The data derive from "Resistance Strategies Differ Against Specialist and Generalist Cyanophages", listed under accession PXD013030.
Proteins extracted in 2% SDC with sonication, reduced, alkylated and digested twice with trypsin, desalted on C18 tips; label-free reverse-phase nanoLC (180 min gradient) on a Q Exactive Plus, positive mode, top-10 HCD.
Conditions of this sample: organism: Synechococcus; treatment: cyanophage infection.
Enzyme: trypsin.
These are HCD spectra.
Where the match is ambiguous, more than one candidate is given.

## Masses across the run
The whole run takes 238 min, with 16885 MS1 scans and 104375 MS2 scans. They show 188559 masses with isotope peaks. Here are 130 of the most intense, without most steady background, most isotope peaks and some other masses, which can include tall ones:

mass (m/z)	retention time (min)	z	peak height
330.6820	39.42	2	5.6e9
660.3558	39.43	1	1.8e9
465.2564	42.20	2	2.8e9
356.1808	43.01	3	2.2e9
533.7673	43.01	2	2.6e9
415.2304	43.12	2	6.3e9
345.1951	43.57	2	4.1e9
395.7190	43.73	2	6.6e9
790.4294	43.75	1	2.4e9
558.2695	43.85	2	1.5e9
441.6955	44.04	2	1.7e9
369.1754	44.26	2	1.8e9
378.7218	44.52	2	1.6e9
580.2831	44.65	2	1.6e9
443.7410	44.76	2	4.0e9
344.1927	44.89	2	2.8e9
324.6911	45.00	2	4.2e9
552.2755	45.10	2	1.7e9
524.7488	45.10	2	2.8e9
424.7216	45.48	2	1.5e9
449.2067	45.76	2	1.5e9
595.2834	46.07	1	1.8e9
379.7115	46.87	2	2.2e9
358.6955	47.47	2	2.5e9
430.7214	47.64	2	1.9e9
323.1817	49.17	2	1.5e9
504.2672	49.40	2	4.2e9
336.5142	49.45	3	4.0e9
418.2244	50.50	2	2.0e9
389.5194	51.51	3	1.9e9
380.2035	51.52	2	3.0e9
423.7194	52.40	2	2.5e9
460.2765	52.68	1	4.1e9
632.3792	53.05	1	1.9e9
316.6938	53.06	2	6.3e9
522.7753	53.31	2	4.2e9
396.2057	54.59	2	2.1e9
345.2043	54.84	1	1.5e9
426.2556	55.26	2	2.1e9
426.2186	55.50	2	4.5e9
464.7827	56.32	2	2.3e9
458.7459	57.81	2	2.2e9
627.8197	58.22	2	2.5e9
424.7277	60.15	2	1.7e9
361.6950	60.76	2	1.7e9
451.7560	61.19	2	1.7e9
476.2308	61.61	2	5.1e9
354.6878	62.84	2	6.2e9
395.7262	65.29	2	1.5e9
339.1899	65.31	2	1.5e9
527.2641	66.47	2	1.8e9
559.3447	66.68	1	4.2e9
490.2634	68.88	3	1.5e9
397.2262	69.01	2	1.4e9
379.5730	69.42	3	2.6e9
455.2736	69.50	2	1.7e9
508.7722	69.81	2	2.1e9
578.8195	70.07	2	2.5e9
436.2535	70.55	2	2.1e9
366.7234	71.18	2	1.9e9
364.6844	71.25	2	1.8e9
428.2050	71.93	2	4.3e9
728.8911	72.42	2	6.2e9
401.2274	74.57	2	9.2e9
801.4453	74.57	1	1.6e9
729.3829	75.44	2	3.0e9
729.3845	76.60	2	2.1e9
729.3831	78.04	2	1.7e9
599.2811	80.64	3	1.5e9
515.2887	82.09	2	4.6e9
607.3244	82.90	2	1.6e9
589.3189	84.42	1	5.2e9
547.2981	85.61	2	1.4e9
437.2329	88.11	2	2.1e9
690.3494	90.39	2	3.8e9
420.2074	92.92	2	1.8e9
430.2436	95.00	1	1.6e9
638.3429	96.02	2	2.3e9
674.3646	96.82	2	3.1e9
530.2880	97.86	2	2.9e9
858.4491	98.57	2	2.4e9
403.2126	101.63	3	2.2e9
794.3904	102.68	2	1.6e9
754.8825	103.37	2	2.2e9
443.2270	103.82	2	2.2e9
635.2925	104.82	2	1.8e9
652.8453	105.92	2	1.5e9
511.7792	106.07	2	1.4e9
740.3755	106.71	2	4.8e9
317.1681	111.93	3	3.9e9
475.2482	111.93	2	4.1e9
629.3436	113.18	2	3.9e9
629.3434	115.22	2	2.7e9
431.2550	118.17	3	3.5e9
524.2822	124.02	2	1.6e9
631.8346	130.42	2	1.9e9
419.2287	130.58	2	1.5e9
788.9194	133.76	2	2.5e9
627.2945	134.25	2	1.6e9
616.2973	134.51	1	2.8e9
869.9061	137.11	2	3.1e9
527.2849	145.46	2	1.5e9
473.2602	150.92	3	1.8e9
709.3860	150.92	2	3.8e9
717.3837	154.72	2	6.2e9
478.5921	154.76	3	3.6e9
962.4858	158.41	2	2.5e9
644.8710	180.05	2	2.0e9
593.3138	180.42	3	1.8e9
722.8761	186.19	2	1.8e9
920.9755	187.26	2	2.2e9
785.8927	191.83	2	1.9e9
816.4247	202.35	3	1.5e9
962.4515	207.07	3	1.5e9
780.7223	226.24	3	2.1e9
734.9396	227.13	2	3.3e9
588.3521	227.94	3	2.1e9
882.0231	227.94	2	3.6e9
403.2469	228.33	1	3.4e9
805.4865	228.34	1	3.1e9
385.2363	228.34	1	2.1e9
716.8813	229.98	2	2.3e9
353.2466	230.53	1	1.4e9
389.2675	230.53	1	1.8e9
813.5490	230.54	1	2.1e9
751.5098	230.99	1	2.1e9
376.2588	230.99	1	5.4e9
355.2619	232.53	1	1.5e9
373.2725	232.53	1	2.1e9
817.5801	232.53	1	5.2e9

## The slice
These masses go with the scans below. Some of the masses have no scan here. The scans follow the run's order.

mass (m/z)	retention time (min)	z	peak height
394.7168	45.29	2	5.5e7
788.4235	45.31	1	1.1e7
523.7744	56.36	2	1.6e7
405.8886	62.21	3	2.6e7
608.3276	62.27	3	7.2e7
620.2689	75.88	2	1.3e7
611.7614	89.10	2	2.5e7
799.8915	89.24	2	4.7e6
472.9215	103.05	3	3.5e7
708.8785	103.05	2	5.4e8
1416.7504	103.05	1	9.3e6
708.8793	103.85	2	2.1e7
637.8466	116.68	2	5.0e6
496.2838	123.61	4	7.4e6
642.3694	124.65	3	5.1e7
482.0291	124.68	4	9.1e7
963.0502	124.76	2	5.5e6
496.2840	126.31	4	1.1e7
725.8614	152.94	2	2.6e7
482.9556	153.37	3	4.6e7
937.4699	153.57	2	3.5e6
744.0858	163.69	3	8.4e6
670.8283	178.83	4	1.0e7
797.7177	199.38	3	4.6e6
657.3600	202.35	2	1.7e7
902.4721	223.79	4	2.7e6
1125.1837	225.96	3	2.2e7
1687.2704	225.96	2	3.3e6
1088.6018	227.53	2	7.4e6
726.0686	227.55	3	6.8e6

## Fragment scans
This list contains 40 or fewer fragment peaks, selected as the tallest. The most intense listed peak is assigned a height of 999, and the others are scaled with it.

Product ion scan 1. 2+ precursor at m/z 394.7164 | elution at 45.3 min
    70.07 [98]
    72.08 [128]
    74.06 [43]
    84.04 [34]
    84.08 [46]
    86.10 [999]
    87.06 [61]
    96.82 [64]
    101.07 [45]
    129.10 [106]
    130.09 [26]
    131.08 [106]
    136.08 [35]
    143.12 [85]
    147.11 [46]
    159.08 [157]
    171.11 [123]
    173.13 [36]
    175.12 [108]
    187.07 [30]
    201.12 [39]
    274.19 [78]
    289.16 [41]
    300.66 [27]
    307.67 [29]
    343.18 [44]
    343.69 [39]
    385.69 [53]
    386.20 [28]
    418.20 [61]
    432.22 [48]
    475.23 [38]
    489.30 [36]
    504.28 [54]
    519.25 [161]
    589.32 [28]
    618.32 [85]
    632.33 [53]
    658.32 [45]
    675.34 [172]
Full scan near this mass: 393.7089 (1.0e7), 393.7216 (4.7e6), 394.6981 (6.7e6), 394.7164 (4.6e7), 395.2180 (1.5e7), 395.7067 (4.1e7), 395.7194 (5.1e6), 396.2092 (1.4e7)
Putative peptide: LGNTEVR
Match probability: 99%
Runners-up: nothing close
Fragment matches:
175.12: y1
274.19: y2
504.28: y4
618.32: y5
675.34: y6
171.11: b2
386.20: b4
300.66: y5-H2O²⁺
658.32: y6-NH3
143.12: a2
72.08: imm V
74.06: imm T
84.04: imm E-H2O
86.10: imm L/I
87.06: imm N

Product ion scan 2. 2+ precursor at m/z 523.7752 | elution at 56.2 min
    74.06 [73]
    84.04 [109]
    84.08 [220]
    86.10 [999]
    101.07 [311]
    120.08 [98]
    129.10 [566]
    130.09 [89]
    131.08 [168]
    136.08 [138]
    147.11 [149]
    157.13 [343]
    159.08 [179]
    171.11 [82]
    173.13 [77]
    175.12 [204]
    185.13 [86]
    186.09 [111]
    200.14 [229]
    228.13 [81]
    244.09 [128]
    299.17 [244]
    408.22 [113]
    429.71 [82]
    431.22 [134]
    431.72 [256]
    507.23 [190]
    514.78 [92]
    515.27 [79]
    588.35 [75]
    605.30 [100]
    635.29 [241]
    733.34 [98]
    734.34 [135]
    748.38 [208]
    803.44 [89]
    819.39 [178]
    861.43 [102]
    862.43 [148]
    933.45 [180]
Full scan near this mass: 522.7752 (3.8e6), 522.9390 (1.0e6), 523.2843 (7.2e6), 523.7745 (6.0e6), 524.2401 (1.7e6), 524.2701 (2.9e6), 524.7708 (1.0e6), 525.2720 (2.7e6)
Putative peptide: IGQIQC[Carbamidomethyl]ATR
Match probability: 99%
Runners-up: nothing close
Fragment matches:
175.12: y1
507.23: y4
635.29: y5
748.38: y6
933.45: y8
171.11: b2
299.17: b3
429.71: y7-H2O²⁺
74.06: imm T
84.04: imm Q-NH3
86.10: imm L/I
101.07: imm Q

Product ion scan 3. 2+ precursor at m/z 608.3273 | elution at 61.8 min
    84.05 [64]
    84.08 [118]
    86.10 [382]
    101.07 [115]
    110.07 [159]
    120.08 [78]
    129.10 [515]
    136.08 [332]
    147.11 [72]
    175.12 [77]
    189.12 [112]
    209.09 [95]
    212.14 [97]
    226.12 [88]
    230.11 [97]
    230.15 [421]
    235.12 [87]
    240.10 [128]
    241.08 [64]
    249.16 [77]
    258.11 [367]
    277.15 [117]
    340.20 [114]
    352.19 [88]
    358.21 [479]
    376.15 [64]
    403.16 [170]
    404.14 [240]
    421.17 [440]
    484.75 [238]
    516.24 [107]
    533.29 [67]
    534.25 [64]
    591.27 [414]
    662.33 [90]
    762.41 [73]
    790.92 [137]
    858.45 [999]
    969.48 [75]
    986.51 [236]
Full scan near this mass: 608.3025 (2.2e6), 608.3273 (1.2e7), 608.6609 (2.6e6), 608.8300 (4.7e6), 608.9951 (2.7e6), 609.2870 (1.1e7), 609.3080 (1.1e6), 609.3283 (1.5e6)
Putative peptide: TKQPVEMVAGR
Match probability: 99%
Runners-up: nothing close
Fragment matches:
175.12: y1
533.29: y5
662.33: y6
858.45: y8
986.51: y9
230.15: b2
358.21: b3
969.48: y9-NH3
484.75: y9-H2O²⁺
212.14: b2-H2O
340.20: b3-H2O
84.05: imm E-H2O
84.08: imm K-NH3
101.07: imm Q

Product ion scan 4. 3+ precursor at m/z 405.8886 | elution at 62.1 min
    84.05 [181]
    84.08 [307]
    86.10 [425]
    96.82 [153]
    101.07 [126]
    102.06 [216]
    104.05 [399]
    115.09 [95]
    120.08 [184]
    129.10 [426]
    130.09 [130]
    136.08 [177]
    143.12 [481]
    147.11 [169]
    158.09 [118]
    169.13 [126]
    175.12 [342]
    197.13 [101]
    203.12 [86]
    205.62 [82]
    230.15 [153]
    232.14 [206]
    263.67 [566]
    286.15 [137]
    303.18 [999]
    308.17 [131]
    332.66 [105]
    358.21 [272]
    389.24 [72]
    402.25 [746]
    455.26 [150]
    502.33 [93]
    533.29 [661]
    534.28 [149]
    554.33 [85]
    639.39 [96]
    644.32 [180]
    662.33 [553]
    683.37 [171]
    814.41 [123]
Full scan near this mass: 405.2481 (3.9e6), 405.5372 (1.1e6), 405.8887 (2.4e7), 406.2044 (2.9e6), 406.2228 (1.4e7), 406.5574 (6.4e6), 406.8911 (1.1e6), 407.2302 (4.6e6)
The same neutral mass as scan 3, in a different charge state and at about the same time. Recurring here: scan 3's b2, b3, y1, y5 and y6.
Putative peptide: TKQPVEMVAGR
Match probability: 99%
Runners-up: nothing close
Fragment matches:
175.12: y1
232.14: y2
303.18: y3
402.25: y4
533.29: y5
662.33: y6
230.15: b2
358.21: b3
455.26: b4
554.33: b5
683.37: b6
814.41: b7
158.09: y1-NH3
286.15: y3-NH3
644.32: y6-H2O
169.13: PV-CO internal
197.13: PV internal
84.05: imm E-H2O
84.08: imm K-NH3
101.07: imm Q
102.06: imm E
104.05: imm M

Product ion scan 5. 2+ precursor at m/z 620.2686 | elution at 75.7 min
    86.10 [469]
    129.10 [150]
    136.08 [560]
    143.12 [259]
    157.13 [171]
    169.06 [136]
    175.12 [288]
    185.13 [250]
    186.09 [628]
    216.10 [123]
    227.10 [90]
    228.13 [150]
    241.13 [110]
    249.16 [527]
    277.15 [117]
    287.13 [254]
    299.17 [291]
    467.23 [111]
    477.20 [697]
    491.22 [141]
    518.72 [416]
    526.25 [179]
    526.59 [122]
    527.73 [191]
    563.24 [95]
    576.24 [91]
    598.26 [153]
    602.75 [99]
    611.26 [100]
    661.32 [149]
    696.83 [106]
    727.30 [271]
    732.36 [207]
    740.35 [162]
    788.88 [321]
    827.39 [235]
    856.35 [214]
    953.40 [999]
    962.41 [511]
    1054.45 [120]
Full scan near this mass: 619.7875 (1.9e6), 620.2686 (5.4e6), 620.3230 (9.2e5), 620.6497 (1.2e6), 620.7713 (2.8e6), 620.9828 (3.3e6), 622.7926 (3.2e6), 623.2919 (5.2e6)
Putative peptide: ANTPEEMYER
Match probability: 99%
Runners-up: nothing close
Fragment matches:
175.12: y1
467.23: y3
598.26: y4
727.30: y5
856.35: y6
953.40: y7
477.20: y7²⁺
1054.45: y8
527.73: y8²⁺
186.09: b2
287.13: b3
518.72: y8-H2O²⁺
576.24: y9-NH3²⁺
169.06: b2-NH3
611.26: p-H2O²⁺
216.10: NT internal
227.10: PE internal
136.08: imm Y

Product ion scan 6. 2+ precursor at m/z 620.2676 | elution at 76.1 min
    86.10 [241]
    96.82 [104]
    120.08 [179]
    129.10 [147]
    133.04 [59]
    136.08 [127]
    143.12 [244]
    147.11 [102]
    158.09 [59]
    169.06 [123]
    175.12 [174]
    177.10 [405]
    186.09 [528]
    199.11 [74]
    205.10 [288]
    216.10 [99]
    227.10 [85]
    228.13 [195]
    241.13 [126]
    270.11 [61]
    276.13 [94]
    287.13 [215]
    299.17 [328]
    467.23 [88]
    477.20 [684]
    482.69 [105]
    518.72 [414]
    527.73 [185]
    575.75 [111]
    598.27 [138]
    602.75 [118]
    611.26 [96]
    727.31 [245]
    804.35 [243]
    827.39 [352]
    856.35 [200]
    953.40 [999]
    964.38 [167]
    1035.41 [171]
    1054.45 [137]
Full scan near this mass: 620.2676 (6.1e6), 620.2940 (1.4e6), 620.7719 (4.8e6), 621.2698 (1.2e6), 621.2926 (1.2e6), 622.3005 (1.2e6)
Same precursor as scan 5 and at about the same time. Recurring here: that scan's y3, y4, y5, y6, y7, y7²⁺, y8 and y8²⁺.
Putative peptide: ANTPEEMYER
Match probability: 99%
Runners-up: nothing close
Fragment matches:
175.12: y1
467.23: y3
598.27: y4
727.31: y5
856.35: y6
953.40: y7
477.20: y7²⁺
1054.45: y8
527.73: y8²⁺
186.09: b2
287.13: b3
518.72: y8-H2O²⁺
575.75: y9-H2O²⁺
169.06: b2-NH3
270.11: b3-NH3
158.09: a2
611.26: p-H2O²⁺
199.11: TP internal
216.10: NT internal
227.10: PE internal
136.08: imm Y

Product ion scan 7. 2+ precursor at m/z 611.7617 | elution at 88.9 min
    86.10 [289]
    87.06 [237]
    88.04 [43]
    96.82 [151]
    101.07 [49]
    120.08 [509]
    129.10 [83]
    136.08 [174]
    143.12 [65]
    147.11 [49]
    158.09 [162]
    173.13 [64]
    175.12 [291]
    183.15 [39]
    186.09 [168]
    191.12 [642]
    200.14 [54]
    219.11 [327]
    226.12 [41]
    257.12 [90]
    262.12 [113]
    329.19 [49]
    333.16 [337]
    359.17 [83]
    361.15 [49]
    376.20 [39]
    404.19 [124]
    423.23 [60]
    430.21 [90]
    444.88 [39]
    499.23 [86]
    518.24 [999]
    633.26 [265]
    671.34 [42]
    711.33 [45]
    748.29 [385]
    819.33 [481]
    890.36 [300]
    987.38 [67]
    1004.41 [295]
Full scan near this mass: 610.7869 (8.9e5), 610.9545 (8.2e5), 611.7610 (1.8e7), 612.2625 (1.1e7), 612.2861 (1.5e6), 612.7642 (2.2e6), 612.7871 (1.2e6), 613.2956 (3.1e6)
Putative peptide: AFNAADDPMDR
Match probability: 99%
Runners-up: nothing close
Fragment matches:
175.12: y1
518.24: y4
633.26: y5
748.29: y6
819.33: y7
890.36: y8
1004.41: y9
219.11: b2
333.16: b3
404.19: b4
158.09: y1-NH3
987.38: y9-NH3
191.12: a2
376.20: a4
186.09: NA internal
257.12: NAA internal
262.12: FN internal
87.06: imm N
88.04: imm D
120.08: imm F

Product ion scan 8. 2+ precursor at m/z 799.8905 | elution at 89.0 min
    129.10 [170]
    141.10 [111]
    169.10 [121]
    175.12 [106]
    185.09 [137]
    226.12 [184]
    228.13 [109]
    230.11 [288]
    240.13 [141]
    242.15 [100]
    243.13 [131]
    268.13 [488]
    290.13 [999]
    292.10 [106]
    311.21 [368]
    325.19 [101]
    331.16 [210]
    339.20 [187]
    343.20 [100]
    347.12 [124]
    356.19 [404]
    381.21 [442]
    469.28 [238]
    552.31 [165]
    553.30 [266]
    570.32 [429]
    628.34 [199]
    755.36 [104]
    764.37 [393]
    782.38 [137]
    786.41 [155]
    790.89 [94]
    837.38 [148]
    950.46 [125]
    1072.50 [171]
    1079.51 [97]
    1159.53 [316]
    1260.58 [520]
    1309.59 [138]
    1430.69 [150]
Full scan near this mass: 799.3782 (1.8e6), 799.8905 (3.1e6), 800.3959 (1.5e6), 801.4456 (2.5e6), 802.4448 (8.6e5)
Putative peptide: APGITSGNDSAPLRGDA
Match probability: 99%
Runners-up: nothing close
Fragment matches:
628.34: y6
786.41: y8
1072.50: y11
1159.53: y12
1260.58: y13
1430.69: y15
764.37: y16²⁺
169.10: b2
226.12: b3
339.20: b4
755.36: b16²⁺
141.10: a2
311.21: a4
790.89: p-H2O²⁺

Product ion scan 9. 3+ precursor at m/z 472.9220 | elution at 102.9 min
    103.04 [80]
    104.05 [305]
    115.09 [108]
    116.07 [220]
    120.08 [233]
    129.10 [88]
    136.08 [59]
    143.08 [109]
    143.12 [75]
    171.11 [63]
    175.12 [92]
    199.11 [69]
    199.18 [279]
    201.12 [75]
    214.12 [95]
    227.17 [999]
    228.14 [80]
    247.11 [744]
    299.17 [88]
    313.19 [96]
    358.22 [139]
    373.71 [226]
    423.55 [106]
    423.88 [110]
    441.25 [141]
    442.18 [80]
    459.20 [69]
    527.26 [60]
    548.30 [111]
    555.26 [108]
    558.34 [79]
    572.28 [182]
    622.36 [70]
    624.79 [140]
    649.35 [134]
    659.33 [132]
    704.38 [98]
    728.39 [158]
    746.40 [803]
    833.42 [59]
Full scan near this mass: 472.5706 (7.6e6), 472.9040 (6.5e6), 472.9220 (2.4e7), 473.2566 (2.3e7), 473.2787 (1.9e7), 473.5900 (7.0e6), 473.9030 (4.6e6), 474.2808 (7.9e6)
Putative peptide: AAALNMVPTTTGAAK
Match probability: 99%
Runners-up: nothing close
Fragment matches:
548.30: y6
649.35: y7
746.40: y8
373.71: y8²⁺
143.08: b2
214.12: b3
441.25: b5
572.28: b6
129.10: y1-H2O
201.12: y2-NH3
728.39: y8-H2O
555.26: b6-NH3
115.09: a2
299.17: ALN internal
104.05: imm M

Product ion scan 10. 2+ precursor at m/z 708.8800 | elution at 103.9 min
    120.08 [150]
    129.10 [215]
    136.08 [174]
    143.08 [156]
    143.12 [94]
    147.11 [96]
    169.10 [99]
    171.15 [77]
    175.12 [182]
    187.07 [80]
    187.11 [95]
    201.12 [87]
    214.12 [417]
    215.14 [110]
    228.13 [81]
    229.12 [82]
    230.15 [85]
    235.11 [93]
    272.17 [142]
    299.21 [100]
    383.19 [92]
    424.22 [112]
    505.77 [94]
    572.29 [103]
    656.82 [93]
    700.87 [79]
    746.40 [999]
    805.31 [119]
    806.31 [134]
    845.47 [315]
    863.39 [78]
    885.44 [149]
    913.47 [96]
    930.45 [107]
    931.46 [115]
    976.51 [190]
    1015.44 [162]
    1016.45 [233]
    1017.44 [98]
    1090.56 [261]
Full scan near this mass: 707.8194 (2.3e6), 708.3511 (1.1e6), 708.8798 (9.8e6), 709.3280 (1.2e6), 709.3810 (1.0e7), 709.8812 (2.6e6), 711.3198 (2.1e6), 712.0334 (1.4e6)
The same neutral mass as scan 9, at another charge. The peaks in common include scan 9's b2, b3, b6 and y8.
Putative peptide: AAALNMVPTTTGAAK
Match probability: 99%
Runners-up: nothing close
Fragment matches:
147.11: y1
746.40: y8
845.47: y9
976.51: y10
1090.56: y11
143.08: b2
214.12: b3
572.29: b6
129.10: y1-H2O
201.12: y2-NH3
424.22: b5-NH3
228.13: LN internal

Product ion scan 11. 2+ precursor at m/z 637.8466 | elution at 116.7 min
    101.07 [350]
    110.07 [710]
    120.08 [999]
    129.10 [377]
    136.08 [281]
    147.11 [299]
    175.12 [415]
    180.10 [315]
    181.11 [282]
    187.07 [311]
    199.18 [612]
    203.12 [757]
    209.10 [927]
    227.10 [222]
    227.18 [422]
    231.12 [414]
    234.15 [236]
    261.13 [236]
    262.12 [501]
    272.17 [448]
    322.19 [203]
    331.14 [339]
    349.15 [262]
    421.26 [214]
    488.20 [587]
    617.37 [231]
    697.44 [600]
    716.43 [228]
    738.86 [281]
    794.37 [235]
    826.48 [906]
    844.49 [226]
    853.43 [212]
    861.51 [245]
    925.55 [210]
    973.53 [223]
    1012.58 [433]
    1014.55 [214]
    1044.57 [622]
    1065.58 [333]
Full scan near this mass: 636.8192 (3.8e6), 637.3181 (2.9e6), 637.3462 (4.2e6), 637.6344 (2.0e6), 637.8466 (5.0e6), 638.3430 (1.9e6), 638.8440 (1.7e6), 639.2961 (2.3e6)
Putative peptide: MVAEQVELVTR
Match probability: 90%
Runners-up: nothing close
Fragment matches:
175.12: y1
617.37: y5
716.43: y6
844.49: y7
973.53: y8
1044.57: y9
231.12: b2
826.48: y7-H2O
203.12: a2
101.07: imm Q

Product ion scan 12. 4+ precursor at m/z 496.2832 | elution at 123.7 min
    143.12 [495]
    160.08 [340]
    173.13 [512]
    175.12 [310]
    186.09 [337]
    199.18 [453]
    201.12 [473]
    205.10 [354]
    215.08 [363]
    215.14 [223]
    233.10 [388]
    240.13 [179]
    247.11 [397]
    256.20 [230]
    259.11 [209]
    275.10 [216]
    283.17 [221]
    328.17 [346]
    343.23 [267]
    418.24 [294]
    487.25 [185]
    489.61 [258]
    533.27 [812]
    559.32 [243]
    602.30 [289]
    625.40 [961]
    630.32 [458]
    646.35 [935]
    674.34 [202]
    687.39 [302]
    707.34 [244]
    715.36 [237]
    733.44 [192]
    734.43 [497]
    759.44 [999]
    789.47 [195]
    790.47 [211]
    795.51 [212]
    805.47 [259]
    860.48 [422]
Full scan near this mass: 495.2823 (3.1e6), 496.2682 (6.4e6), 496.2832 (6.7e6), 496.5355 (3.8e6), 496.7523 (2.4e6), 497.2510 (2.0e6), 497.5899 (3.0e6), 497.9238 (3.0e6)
Putative peptide: VTKEESIDLTAGIPK[Carbamidomethyl]PVK
Match probability: 40%
Runners-up: nothing close
Fragment matches:
343.23: y3
625.40: y5
795.51: y7
201.12: b2
674.34: b6
173.13: a2

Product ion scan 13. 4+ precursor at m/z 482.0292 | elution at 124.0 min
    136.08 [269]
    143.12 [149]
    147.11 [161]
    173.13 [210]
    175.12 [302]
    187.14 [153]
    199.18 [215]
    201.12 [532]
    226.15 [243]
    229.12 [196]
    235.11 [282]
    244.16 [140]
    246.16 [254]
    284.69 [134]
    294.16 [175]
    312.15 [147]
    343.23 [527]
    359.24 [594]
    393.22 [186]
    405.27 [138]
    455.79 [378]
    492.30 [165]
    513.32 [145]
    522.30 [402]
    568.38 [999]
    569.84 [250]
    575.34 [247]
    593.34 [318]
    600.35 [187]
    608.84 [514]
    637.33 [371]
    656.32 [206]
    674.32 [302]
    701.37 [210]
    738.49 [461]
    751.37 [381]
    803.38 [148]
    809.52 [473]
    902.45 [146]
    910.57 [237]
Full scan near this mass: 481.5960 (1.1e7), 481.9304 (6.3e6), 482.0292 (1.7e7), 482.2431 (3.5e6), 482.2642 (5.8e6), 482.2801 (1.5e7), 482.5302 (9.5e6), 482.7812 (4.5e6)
Putative peptide: VTKEESIDLTAGIPKPVK
Match probability: 99%
Runners-up: nothing close
Fragment matches:
147.11: y1
343.23: y3
568.38: y5
284.69: y5²⁺
738.49: y7
809.52: y8
405.27: y8²⁺
910.57: y9
455.79: y9²⁺
569.84: y11²⁺
201.12: b2
294.16: b5²⁺
902.45: b8
656.32: b6-H2O
173.13: a2
226.15: PK internal
229.12: ID internal
Probably mixed in: GVHVVTVNDYLAR, charge 3, m/z 481.60; its peaks: y1 175.12, y2 246.16, y3 359.24, b4 393.22, b5 492.30, y4 522.30, b6 593.34, y5 637.33, y6 751.37

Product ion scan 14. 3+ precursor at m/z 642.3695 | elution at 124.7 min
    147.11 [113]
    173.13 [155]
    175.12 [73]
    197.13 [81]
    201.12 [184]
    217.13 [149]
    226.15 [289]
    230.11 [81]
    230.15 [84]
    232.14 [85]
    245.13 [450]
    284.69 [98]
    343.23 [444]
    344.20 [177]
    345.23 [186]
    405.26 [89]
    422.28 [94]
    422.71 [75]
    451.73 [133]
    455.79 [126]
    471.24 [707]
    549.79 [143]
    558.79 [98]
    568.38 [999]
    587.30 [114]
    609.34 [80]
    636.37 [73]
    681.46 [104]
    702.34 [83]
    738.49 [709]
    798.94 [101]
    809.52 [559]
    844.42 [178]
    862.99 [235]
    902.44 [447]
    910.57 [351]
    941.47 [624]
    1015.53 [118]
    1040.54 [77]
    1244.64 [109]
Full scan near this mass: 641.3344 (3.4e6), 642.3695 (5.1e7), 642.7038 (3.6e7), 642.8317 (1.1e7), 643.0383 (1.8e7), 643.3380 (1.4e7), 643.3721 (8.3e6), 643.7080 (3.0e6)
The same neutral mass as scan 13, in a different charge state. The peaks in common include that scan's y3, y5, y5²⁺, y7, y8, y8²⁺, y9 and y9²⁺.
Putative peptide: VTKEESIDLTAGIPKPVK
Match probability: 99%
Runners-up: nothing close
Fragment matches:
147.11: y1
343.23: y3
568.38: y5
284.69: y5²⁺
681.46: y6
738.49: y7
809.52: y8
405.26: y8²⁺
910.57: y9
455.79: y9²⁺
798.94: y15²⁺
862.99: y16²⁺
609.34: y17³⁺
201.12: b2
587.30: b5
902.44: b8
451.73: b8²⁺
1015.53: b9
558.79: b10²⁺
1244.64: b12
549.79: b10-H2O²⁺
173.13: a2
636.37: p-H2O³⁺
197.13: PV internal
226.15: PK internal
230.11: TAG internal
230.15: TK internal
422.28: PKPV internal

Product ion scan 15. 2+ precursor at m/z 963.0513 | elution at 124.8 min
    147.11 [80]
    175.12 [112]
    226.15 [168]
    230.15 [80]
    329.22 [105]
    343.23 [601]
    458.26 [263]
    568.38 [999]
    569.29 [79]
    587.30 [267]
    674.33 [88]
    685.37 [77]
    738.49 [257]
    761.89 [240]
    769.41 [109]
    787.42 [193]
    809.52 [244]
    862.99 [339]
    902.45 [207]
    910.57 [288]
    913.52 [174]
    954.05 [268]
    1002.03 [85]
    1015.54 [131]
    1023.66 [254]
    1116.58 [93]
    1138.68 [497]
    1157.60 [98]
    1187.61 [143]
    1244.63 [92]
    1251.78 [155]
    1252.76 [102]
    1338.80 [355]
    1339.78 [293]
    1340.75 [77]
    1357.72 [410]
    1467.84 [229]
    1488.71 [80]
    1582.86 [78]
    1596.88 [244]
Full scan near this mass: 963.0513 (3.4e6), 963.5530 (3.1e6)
The same neutral mass as scan 13, in a different charge state. Shared peaks include scan 13's b8, y1, y3, y5, y7, y8 and y9.
Putative peptide: VTKEESIDLTAGIPKPVK
Match probability: 99%
Runners-up: nothing close
Fragment matches:
147.11: y1
343.23: y3
568.38: y5
738.49: y7
809.52: y8
910.57: y9
1023.66: y10
1138.68: y11
1338.80: y13
1467.84: y14
1596.88: y15
862.99: y16²⁺
913.52: y17²⁺
329.22: b3
458.26: b4
587.30: b5
674.33: b6
787.42: b7
902.45: b8
1015.54: b9
1116.58: b10
1187.61: b11
1244.63: b12
1357.72: b13
1582.86: b15
569.29: b5-H2O
769.41: b7-H2O
954.05: p-H2O²⁺
226.15: PK internal
230.15: TK internal

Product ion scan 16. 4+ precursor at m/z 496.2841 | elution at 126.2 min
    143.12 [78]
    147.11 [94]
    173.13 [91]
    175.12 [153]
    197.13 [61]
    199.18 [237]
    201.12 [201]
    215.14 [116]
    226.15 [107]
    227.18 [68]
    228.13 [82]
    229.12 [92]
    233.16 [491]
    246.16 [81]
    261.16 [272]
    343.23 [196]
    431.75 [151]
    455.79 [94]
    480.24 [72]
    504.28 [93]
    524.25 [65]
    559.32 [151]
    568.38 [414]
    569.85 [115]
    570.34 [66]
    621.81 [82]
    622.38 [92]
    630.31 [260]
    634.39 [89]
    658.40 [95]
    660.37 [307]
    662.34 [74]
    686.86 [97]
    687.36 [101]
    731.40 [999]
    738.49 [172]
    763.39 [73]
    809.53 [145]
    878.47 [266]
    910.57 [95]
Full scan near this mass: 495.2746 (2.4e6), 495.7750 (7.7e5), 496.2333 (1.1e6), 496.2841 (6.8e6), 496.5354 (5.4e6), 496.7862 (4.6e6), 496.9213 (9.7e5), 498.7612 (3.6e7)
Putative peptide: VTK[Carbamidomethyl]EESIDLTAGIPKPVK
Match probability: 30%
Runners-up: [Carbamidomethyl]-VTKEESIDLTAGIPKPVK [15%]; VTKEE[Carbamidomethyl]SIDLTAGIPKPVK [15%]; VTKE[Carbamidomethyl]ESIDLTAGIPKPVK [15%]
Fragment matches (best match):
147.11: y1
343.23: y3
568.38: y5
738.49: y7
809.53: y8
910.57: y9
455.79: y9²⁺
569.85: y11²⁺
201.12: b2
480.24: b8²⁺
173.13: a2

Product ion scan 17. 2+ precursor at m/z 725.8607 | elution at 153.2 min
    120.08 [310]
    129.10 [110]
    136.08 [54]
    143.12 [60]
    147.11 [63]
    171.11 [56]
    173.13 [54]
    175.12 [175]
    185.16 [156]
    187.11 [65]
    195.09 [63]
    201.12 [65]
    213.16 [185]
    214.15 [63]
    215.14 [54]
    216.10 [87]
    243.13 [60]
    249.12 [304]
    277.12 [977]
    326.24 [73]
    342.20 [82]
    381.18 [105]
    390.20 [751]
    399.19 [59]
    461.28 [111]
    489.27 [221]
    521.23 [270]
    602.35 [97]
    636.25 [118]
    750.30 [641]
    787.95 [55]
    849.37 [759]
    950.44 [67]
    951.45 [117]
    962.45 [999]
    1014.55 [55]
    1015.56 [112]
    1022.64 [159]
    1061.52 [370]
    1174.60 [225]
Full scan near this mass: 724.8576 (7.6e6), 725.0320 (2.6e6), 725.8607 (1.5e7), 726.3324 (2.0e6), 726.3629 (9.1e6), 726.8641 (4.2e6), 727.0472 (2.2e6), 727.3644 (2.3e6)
Putative peptide: FELVLVNDGSSDR
Match probability: 99%
Runners-up: nothing close
Fragment matches:
175.12: y1
521.23: y5
636.25: y6
750.30: y7
849.37: y8
962.45: y9
1061.52: y10
1174.60: y11
277.12: b2
390.20: b3
489.27: b4
602.35: b5
249.12: a2
461.28: a4
185.16: LV-CO internal
213.16: LV internal
215.14: EL-CO internal
243.13: EL internal
326.24: LVL internal
342.20: ELV internal
120.08: imm F

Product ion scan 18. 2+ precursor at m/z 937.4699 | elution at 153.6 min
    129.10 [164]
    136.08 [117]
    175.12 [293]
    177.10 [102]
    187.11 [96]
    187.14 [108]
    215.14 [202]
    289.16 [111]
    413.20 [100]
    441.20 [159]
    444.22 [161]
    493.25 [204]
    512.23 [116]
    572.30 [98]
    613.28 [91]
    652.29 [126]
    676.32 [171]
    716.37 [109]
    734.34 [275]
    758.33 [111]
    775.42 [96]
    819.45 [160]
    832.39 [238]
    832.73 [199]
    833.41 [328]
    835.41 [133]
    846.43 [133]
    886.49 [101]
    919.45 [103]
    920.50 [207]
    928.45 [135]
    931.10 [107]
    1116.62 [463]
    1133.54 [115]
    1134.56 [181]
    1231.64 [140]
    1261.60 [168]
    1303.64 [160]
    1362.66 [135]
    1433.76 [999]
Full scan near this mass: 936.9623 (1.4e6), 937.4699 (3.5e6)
Putative peptide: TLADQNDPVTGGLVGFGGR
Match probability: 90%
Runners-up: nothing close
Fragment matches:
175.12: y1
289.16: y3
493.25: y5
819.45: y9
920.50: y10
1116.62: y12
1231.64: y13
215.14: b2
758.33: b7
512.23: b5-NH3
187.14: a2
413.20: DPVT internal

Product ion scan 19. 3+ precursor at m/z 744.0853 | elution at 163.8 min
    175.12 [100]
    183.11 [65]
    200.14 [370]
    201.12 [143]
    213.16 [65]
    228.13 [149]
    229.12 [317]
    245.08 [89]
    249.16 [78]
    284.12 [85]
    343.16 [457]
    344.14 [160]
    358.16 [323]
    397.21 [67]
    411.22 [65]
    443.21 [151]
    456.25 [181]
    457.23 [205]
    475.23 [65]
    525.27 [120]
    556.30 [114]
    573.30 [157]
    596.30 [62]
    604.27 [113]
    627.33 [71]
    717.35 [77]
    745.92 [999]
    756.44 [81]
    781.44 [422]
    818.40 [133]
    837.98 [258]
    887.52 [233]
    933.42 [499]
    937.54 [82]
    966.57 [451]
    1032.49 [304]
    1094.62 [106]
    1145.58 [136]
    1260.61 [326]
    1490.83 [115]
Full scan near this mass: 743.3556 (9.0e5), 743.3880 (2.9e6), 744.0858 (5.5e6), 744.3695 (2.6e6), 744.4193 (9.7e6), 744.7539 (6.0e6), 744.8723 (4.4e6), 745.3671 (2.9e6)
Putative peptide: IDEVVLAPGELQPLGAERPVK
Match probability: 90%
Runners-up: nothing close
Fragment matches:
756.44: y7
966.57: y9
1094.62: y10
1490.83: y14
745.92: y14²⁺
781.44: y15²⁺
837.98: y16²⁺
887.52: y17²⁺
229.12: b2
358.16: b3
457.23: b4
556.30: b5
201.12: a2
213.16: VL internal
245.08: DE internal
284.12: PGE internal
397.21: PGEL internal
443.21: DEVV internal
525.27: PGELQ internal

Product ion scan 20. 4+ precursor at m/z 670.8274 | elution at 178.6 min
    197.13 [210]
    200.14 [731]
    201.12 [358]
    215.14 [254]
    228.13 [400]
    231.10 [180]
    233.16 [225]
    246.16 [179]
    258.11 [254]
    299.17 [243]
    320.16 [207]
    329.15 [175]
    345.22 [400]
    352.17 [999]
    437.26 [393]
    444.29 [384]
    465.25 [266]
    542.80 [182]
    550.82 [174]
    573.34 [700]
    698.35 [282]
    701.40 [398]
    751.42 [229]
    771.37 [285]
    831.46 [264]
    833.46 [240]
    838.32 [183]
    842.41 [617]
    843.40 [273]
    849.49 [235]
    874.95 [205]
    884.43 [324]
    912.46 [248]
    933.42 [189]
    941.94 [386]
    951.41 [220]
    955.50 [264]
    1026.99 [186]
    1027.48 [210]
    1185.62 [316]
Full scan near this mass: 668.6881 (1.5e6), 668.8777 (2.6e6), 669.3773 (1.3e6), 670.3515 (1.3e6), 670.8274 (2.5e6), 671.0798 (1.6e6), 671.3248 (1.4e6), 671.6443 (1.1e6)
Putative peptide: NIAADAAAVDGVESHDVDDLQEVVAR selected as M+1
Match probability: 99%
Runners-up: nothing close
Fragment matches:
246.16: y2
345.22: y3
444.29: y4
573.34: y5
701.40: y6
884.43: y16²⁺
941.94: y17²⁺
1026.99: y19²⁺
228.13: b2
299.17: b3
698.35: b8
933.42: b19²⁺
200.14: a2
258.11: QE internal
329.15: AADA internal

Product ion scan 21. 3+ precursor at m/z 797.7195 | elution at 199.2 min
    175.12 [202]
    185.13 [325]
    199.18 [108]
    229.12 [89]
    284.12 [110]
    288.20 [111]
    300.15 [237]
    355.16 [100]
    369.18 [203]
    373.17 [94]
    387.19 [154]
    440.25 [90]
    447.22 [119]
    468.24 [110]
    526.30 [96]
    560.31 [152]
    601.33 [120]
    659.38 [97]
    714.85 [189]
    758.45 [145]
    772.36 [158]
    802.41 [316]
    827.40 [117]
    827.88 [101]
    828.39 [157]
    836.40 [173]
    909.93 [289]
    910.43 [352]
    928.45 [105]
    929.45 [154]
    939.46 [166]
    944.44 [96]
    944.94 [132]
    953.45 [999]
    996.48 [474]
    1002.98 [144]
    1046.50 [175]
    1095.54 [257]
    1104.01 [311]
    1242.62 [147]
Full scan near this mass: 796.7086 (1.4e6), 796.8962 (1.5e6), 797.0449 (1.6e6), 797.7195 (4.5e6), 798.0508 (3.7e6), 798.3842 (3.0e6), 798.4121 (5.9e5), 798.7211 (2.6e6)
Putative peptide: ALDSVSFQDWFVGHGGSPESIR
Match probability: 99%
Runners-up: nothing close
Fragment matches:
175.12: y1
288.20: y2
601.33: y5
802.41: y8
939.46: y9
996.48: y10
1095.54: y11
1242.62: y12
714.85: y13²⁺
772.36: y14²⁺
836.40: y15²⁺
909.93: y16²⁺
953.45: y17²⁺
1002.98: y18²⁺
1046.50: y19²⁺
1104.01: y20²⁺
185.13: b2
300.15: b3
387.19: b4
944.44: b18²⁺
827.40: y15-H2O²⁺
827.88: y15-NH3²⁺
944.94: y17-NH3²⁺
369.18: b4-H2O
468.24: b5-H2O
229.12: LD internal
828.39: y15-NH3²⁺+i
910.43: y16²⁺+i

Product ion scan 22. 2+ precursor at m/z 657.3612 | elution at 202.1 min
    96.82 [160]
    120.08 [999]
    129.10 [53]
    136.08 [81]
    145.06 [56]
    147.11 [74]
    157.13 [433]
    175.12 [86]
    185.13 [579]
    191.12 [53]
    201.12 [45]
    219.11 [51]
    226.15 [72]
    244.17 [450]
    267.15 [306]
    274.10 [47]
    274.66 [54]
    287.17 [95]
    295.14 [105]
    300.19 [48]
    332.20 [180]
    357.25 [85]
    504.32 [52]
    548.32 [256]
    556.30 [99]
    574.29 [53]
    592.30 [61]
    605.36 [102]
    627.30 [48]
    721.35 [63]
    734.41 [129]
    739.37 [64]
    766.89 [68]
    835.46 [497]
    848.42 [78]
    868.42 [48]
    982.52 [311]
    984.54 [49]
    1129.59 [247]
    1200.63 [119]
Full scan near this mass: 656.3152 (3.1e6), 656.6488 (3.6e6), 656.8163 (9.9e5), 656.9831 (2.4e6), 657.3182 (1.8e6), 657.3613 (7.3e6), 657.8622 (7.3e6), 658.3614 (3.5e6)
Putative peptide: IAFFTETFLPK
Match probability: 99%
Runners-up: nothing close
Fragment matches:
147.11: y1
244.17: y2
357.25: y3
504.32: y4
605.36: y5
734.41: y6
835.46: y7
982.52: y8
1129.59: y9
1200.63: y10
185.13: b2
332.20: b3
129.10: y1-H2O
226.15: y2-H2O
556.30: y9-H2O²⁺
592.30: y10-NH3²⁺
157.13: a2
191.12: AF-CO internal
219.11: AF internal
267.15: FF-CO internal
295.14: FF internal
120.08: imm F

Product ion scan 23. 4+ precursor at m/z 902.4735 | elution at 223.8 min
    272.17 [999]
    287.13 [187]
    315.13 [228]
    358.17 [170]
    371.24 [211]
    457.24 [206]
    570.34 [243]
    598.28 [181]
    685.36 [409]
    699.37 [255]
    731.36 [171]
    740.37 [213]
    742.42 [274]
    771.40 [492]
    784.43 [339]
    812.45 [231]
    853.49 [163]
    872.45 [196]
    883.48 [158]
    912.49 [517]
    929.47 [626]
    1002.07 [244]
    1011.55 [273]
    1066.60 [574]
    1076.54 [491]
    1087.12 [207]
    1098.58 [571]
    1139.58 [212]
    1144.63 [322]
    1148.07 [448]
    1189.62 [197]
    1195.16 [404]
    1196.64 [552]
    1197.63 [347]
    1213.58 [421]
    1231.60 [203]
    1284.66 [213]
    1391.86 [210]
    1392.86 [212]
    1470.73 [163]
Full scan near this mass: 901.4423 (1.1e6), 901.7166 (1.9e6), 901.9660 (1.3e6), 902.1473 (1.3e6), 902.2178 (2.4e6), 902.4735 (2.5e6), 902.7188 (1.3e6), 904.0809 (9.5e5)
Putative peptide: SAQAVELLAQQGIPATNVDGGIDAWSVQVDQAVPR selected as M+3
Match probability: 85%
Runners-up: nothing close
Fragment matches:
272.17: y2
371.24: y3
570.34: y5
685.36: y6
784.43: y7
912.49: y8
1098.58: y10
1284.66: y11
1470.73: y13
1148.07: y22²⁺
287.13: b3
358.17: b4
457.24: b5
699.37: b7
812.45: b8
883.48: b9
1011.55: b10
1196.64: b12
315.13: DQA internal
598.28: PATNVD internal

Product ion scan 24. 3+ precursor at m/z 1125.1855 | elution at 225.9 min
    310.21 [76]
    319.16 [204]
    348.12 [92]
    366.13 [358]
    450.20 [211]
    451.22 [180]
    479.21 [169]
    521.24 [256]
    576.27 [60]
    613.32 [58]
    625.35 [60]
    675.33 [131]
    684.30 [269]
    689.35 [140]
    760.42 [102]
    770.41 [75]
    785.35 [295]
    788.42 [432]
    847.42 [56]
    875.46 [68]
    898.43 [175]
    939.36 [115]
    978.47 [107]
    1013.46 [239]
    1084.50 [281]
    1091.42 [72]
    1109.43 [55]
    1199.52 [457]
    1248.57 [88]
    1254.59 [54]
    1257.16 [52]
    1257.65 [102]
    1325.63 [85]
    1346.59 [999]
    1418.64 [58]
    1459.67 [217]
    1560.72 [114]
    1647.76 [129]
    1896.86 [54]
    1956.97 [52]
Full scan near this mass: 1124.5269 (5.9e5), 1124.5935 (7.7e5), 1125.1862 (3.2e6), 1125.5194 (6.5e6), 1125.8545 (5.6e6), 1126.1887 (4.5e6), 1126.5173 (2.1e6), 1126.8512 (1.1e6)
Putative peptide: YSDLPLVSTDYAGTNESTIFDADLTYAMGDK
Match probability: 99%
Runners-up: nothing close
Fragment matches:
319.16: y3
450.20: y4
521.24: y5
684.30: y6
785.35: y7
898.43: y8
1013.46: y9
1084.50: y10
1199.52: y11
1346.59: y12
1459.67: y13
1560.72: y14
1647.76: y15
366.13: b3
479.21: b4
576.27: b5
689.35: b6
788.42: b7
875.46: b8
1254.59: b11
1325.63: b12
348.12: b3-H2O
770.41: b7-H2O
1896.86: b18-H2O
451.22: a4
760.42: a7
310.21: PLV internal
613.32: PLVSTD internal

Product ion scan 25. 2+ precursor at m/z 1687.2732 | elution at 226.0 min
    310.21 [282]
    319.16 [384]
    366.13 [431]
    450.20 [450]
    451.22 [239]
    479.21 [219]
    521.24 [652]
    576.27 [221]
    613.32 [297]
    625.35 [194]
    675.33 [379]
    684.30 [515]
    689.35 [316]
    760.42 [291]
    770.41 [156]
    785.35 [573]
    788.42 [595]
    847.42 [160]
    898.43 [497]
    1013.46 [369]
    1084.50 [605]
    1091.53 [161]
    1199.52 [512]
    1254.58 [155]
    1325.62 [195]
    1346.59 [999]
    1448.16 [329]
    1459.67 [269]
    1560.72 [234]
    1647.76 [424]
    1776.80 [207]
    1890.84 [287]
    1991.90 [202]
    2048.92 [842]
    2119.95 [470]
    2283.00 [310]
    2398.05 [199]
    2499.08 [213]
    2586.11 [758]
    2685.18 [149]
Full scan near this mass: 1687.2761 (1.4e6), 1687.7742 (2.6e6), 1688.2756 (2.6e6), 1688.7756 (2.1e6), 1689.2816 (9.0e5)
The same neutral mass as scan 24, in a different charge state and at about the same time. Shared peaks include scan 24's y8, y9, y10, y11, y12, y13, y14 and y15.
Putative peptide: YSDLPLVSTDYAGTNESTIFDADLTYAMGDK
Match probability: 99%
Runners-up: nothing close
Fragment matches:
319.16: y3
450.20: y4
521.24: y5
684.30: y6
785.35: y7
898.43: y8
1013.46: y9
1084.50: y10
1199.52: y11
1346.59: y12
1459.67: y13
1560.72: y14
1647.76: y15
1776.80: y16
1890.84: y17
2048.92: y19
2119.95: y20
2283.00: y21
2398.05: y22
2499.08: y23
2586.11: y24
2685.18: y25
1448.16: y27²⁺
366.13: b3
479.21: b4
576.27: b5
689.35: b6
788.42: b7
1091.53: b10
1254.58: b11
1325.62: b12
770.41: b7-H2O
451.22: a4
760.42: a7
310.21: PLV internal
613.32: PLVSTD internal

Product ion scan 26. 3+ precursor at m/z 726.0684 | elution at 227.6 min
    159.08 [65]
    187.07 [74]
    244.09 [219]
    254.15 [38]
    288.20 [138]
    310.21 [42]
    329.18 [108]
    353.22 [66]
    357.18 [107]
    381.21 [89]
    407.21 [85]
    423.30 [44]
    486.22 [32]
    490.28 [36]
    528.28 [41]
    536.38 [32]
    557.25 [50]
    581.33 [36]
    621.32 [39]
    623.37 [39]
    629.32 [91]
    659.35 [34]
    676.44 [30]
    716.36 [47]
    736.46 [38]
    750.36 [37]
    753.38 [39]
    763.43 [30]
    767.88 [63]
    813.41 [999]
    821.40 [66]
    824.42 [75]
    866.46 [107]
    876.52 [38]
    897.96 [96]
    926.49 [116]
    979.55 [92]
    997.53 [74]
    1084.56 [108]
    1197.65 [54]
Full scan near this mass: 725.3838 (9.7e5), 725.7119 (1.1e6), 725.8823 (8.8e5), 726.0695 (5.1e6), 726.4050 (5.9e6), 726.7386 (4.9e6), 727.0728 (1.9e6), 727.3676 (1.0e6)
Putative peptide: DAGIEAPVLILSALPSPEDLR
Match probability: 99%
Runners-up: nothing close
Fragment matches:
288.20: y2
629.32: y5
716.36: y6
813.41: y7
407.21: y7²⁺
926.49: y8
997.53: y9
1084.56: y10
1197.65: y11
187.07: b2
244.09: b3
357.18: b4
486.22: b5
557.25: b6
753.38: b8
866.46: b9
979.55: b10
159.08: a2
329.18: a4
310.21: PVL internal
423.30: PVLI internal
536.38: PVLIL internal

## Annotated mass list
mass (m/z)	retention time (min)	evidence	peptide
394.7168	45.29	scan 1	LGNTEVR
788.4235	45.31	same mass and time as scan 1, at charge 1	LGNTEVR
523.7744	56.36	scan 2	IGQIQC[Carbamidomethyl]ATR
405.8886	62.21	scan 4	TKQPVEMVAGR
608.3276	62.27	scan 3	TKQPVEMVAGR
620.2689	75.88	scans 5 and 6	ANTPEEMYER
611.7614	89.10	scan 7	AFNAADDPMDR
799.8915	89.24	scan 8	APGITSGNDSAPLRGDA
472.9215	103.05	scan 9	AAALNMVPTTTGAAK
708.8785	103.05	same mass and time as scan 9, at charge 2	AAALNMVPTTTGAAK
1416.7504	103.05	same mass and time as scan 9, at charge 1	AAALNMVPTTTGAAK
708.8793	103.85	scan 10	AAALNMVPTTTGAAK
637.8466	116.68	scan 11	MVAEQVELVTR
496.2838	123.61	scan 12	VTKEESIDLTAGIPK[Carbamidomethyl]PVK (only a guess)
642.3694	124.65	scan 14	VTKEESIDLTAGIPKPVK
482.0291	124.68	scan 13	VTKEESIDLTAGIPKPVK
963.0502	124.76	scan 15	VTKEESIDLTAGIPKPVK
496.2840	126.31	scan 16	VTK[Carbamidomethyl]EESIDLTAGIPKPVK (only a guess)
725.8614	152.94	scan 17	FELVLVNDGSSDR
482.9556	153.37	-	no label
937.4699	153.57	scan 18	TLADQNDPVTGGLVGFGGR
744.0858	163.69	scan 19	IDEVVLAPGELQPLGAERPVK
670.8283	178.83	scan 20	NIAADAAAVDGVESHDVDDLQEVVAR selected as M+1
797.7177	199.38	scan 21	ALDSVSFQDWFVGHGGSPESIR
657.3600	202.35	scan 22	IAFFTETFLPK
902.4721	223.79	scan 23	SAQAVELLAQQGIPATNVDGGIDAWSVQVDQAVPR selected as M+3
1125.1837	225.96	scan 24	YSDLPLVSTDYAGTNESTIFDADLTYAMGDK
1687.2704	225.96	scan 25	YSDLPLVSTDYAGTNESTIFDADLTYAMGDK
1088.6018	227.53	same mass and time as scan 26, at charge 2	DAGIEAPVLILSALPSPEDLR
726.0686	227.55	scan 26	DAGIEAPVLILSALPSPEDLR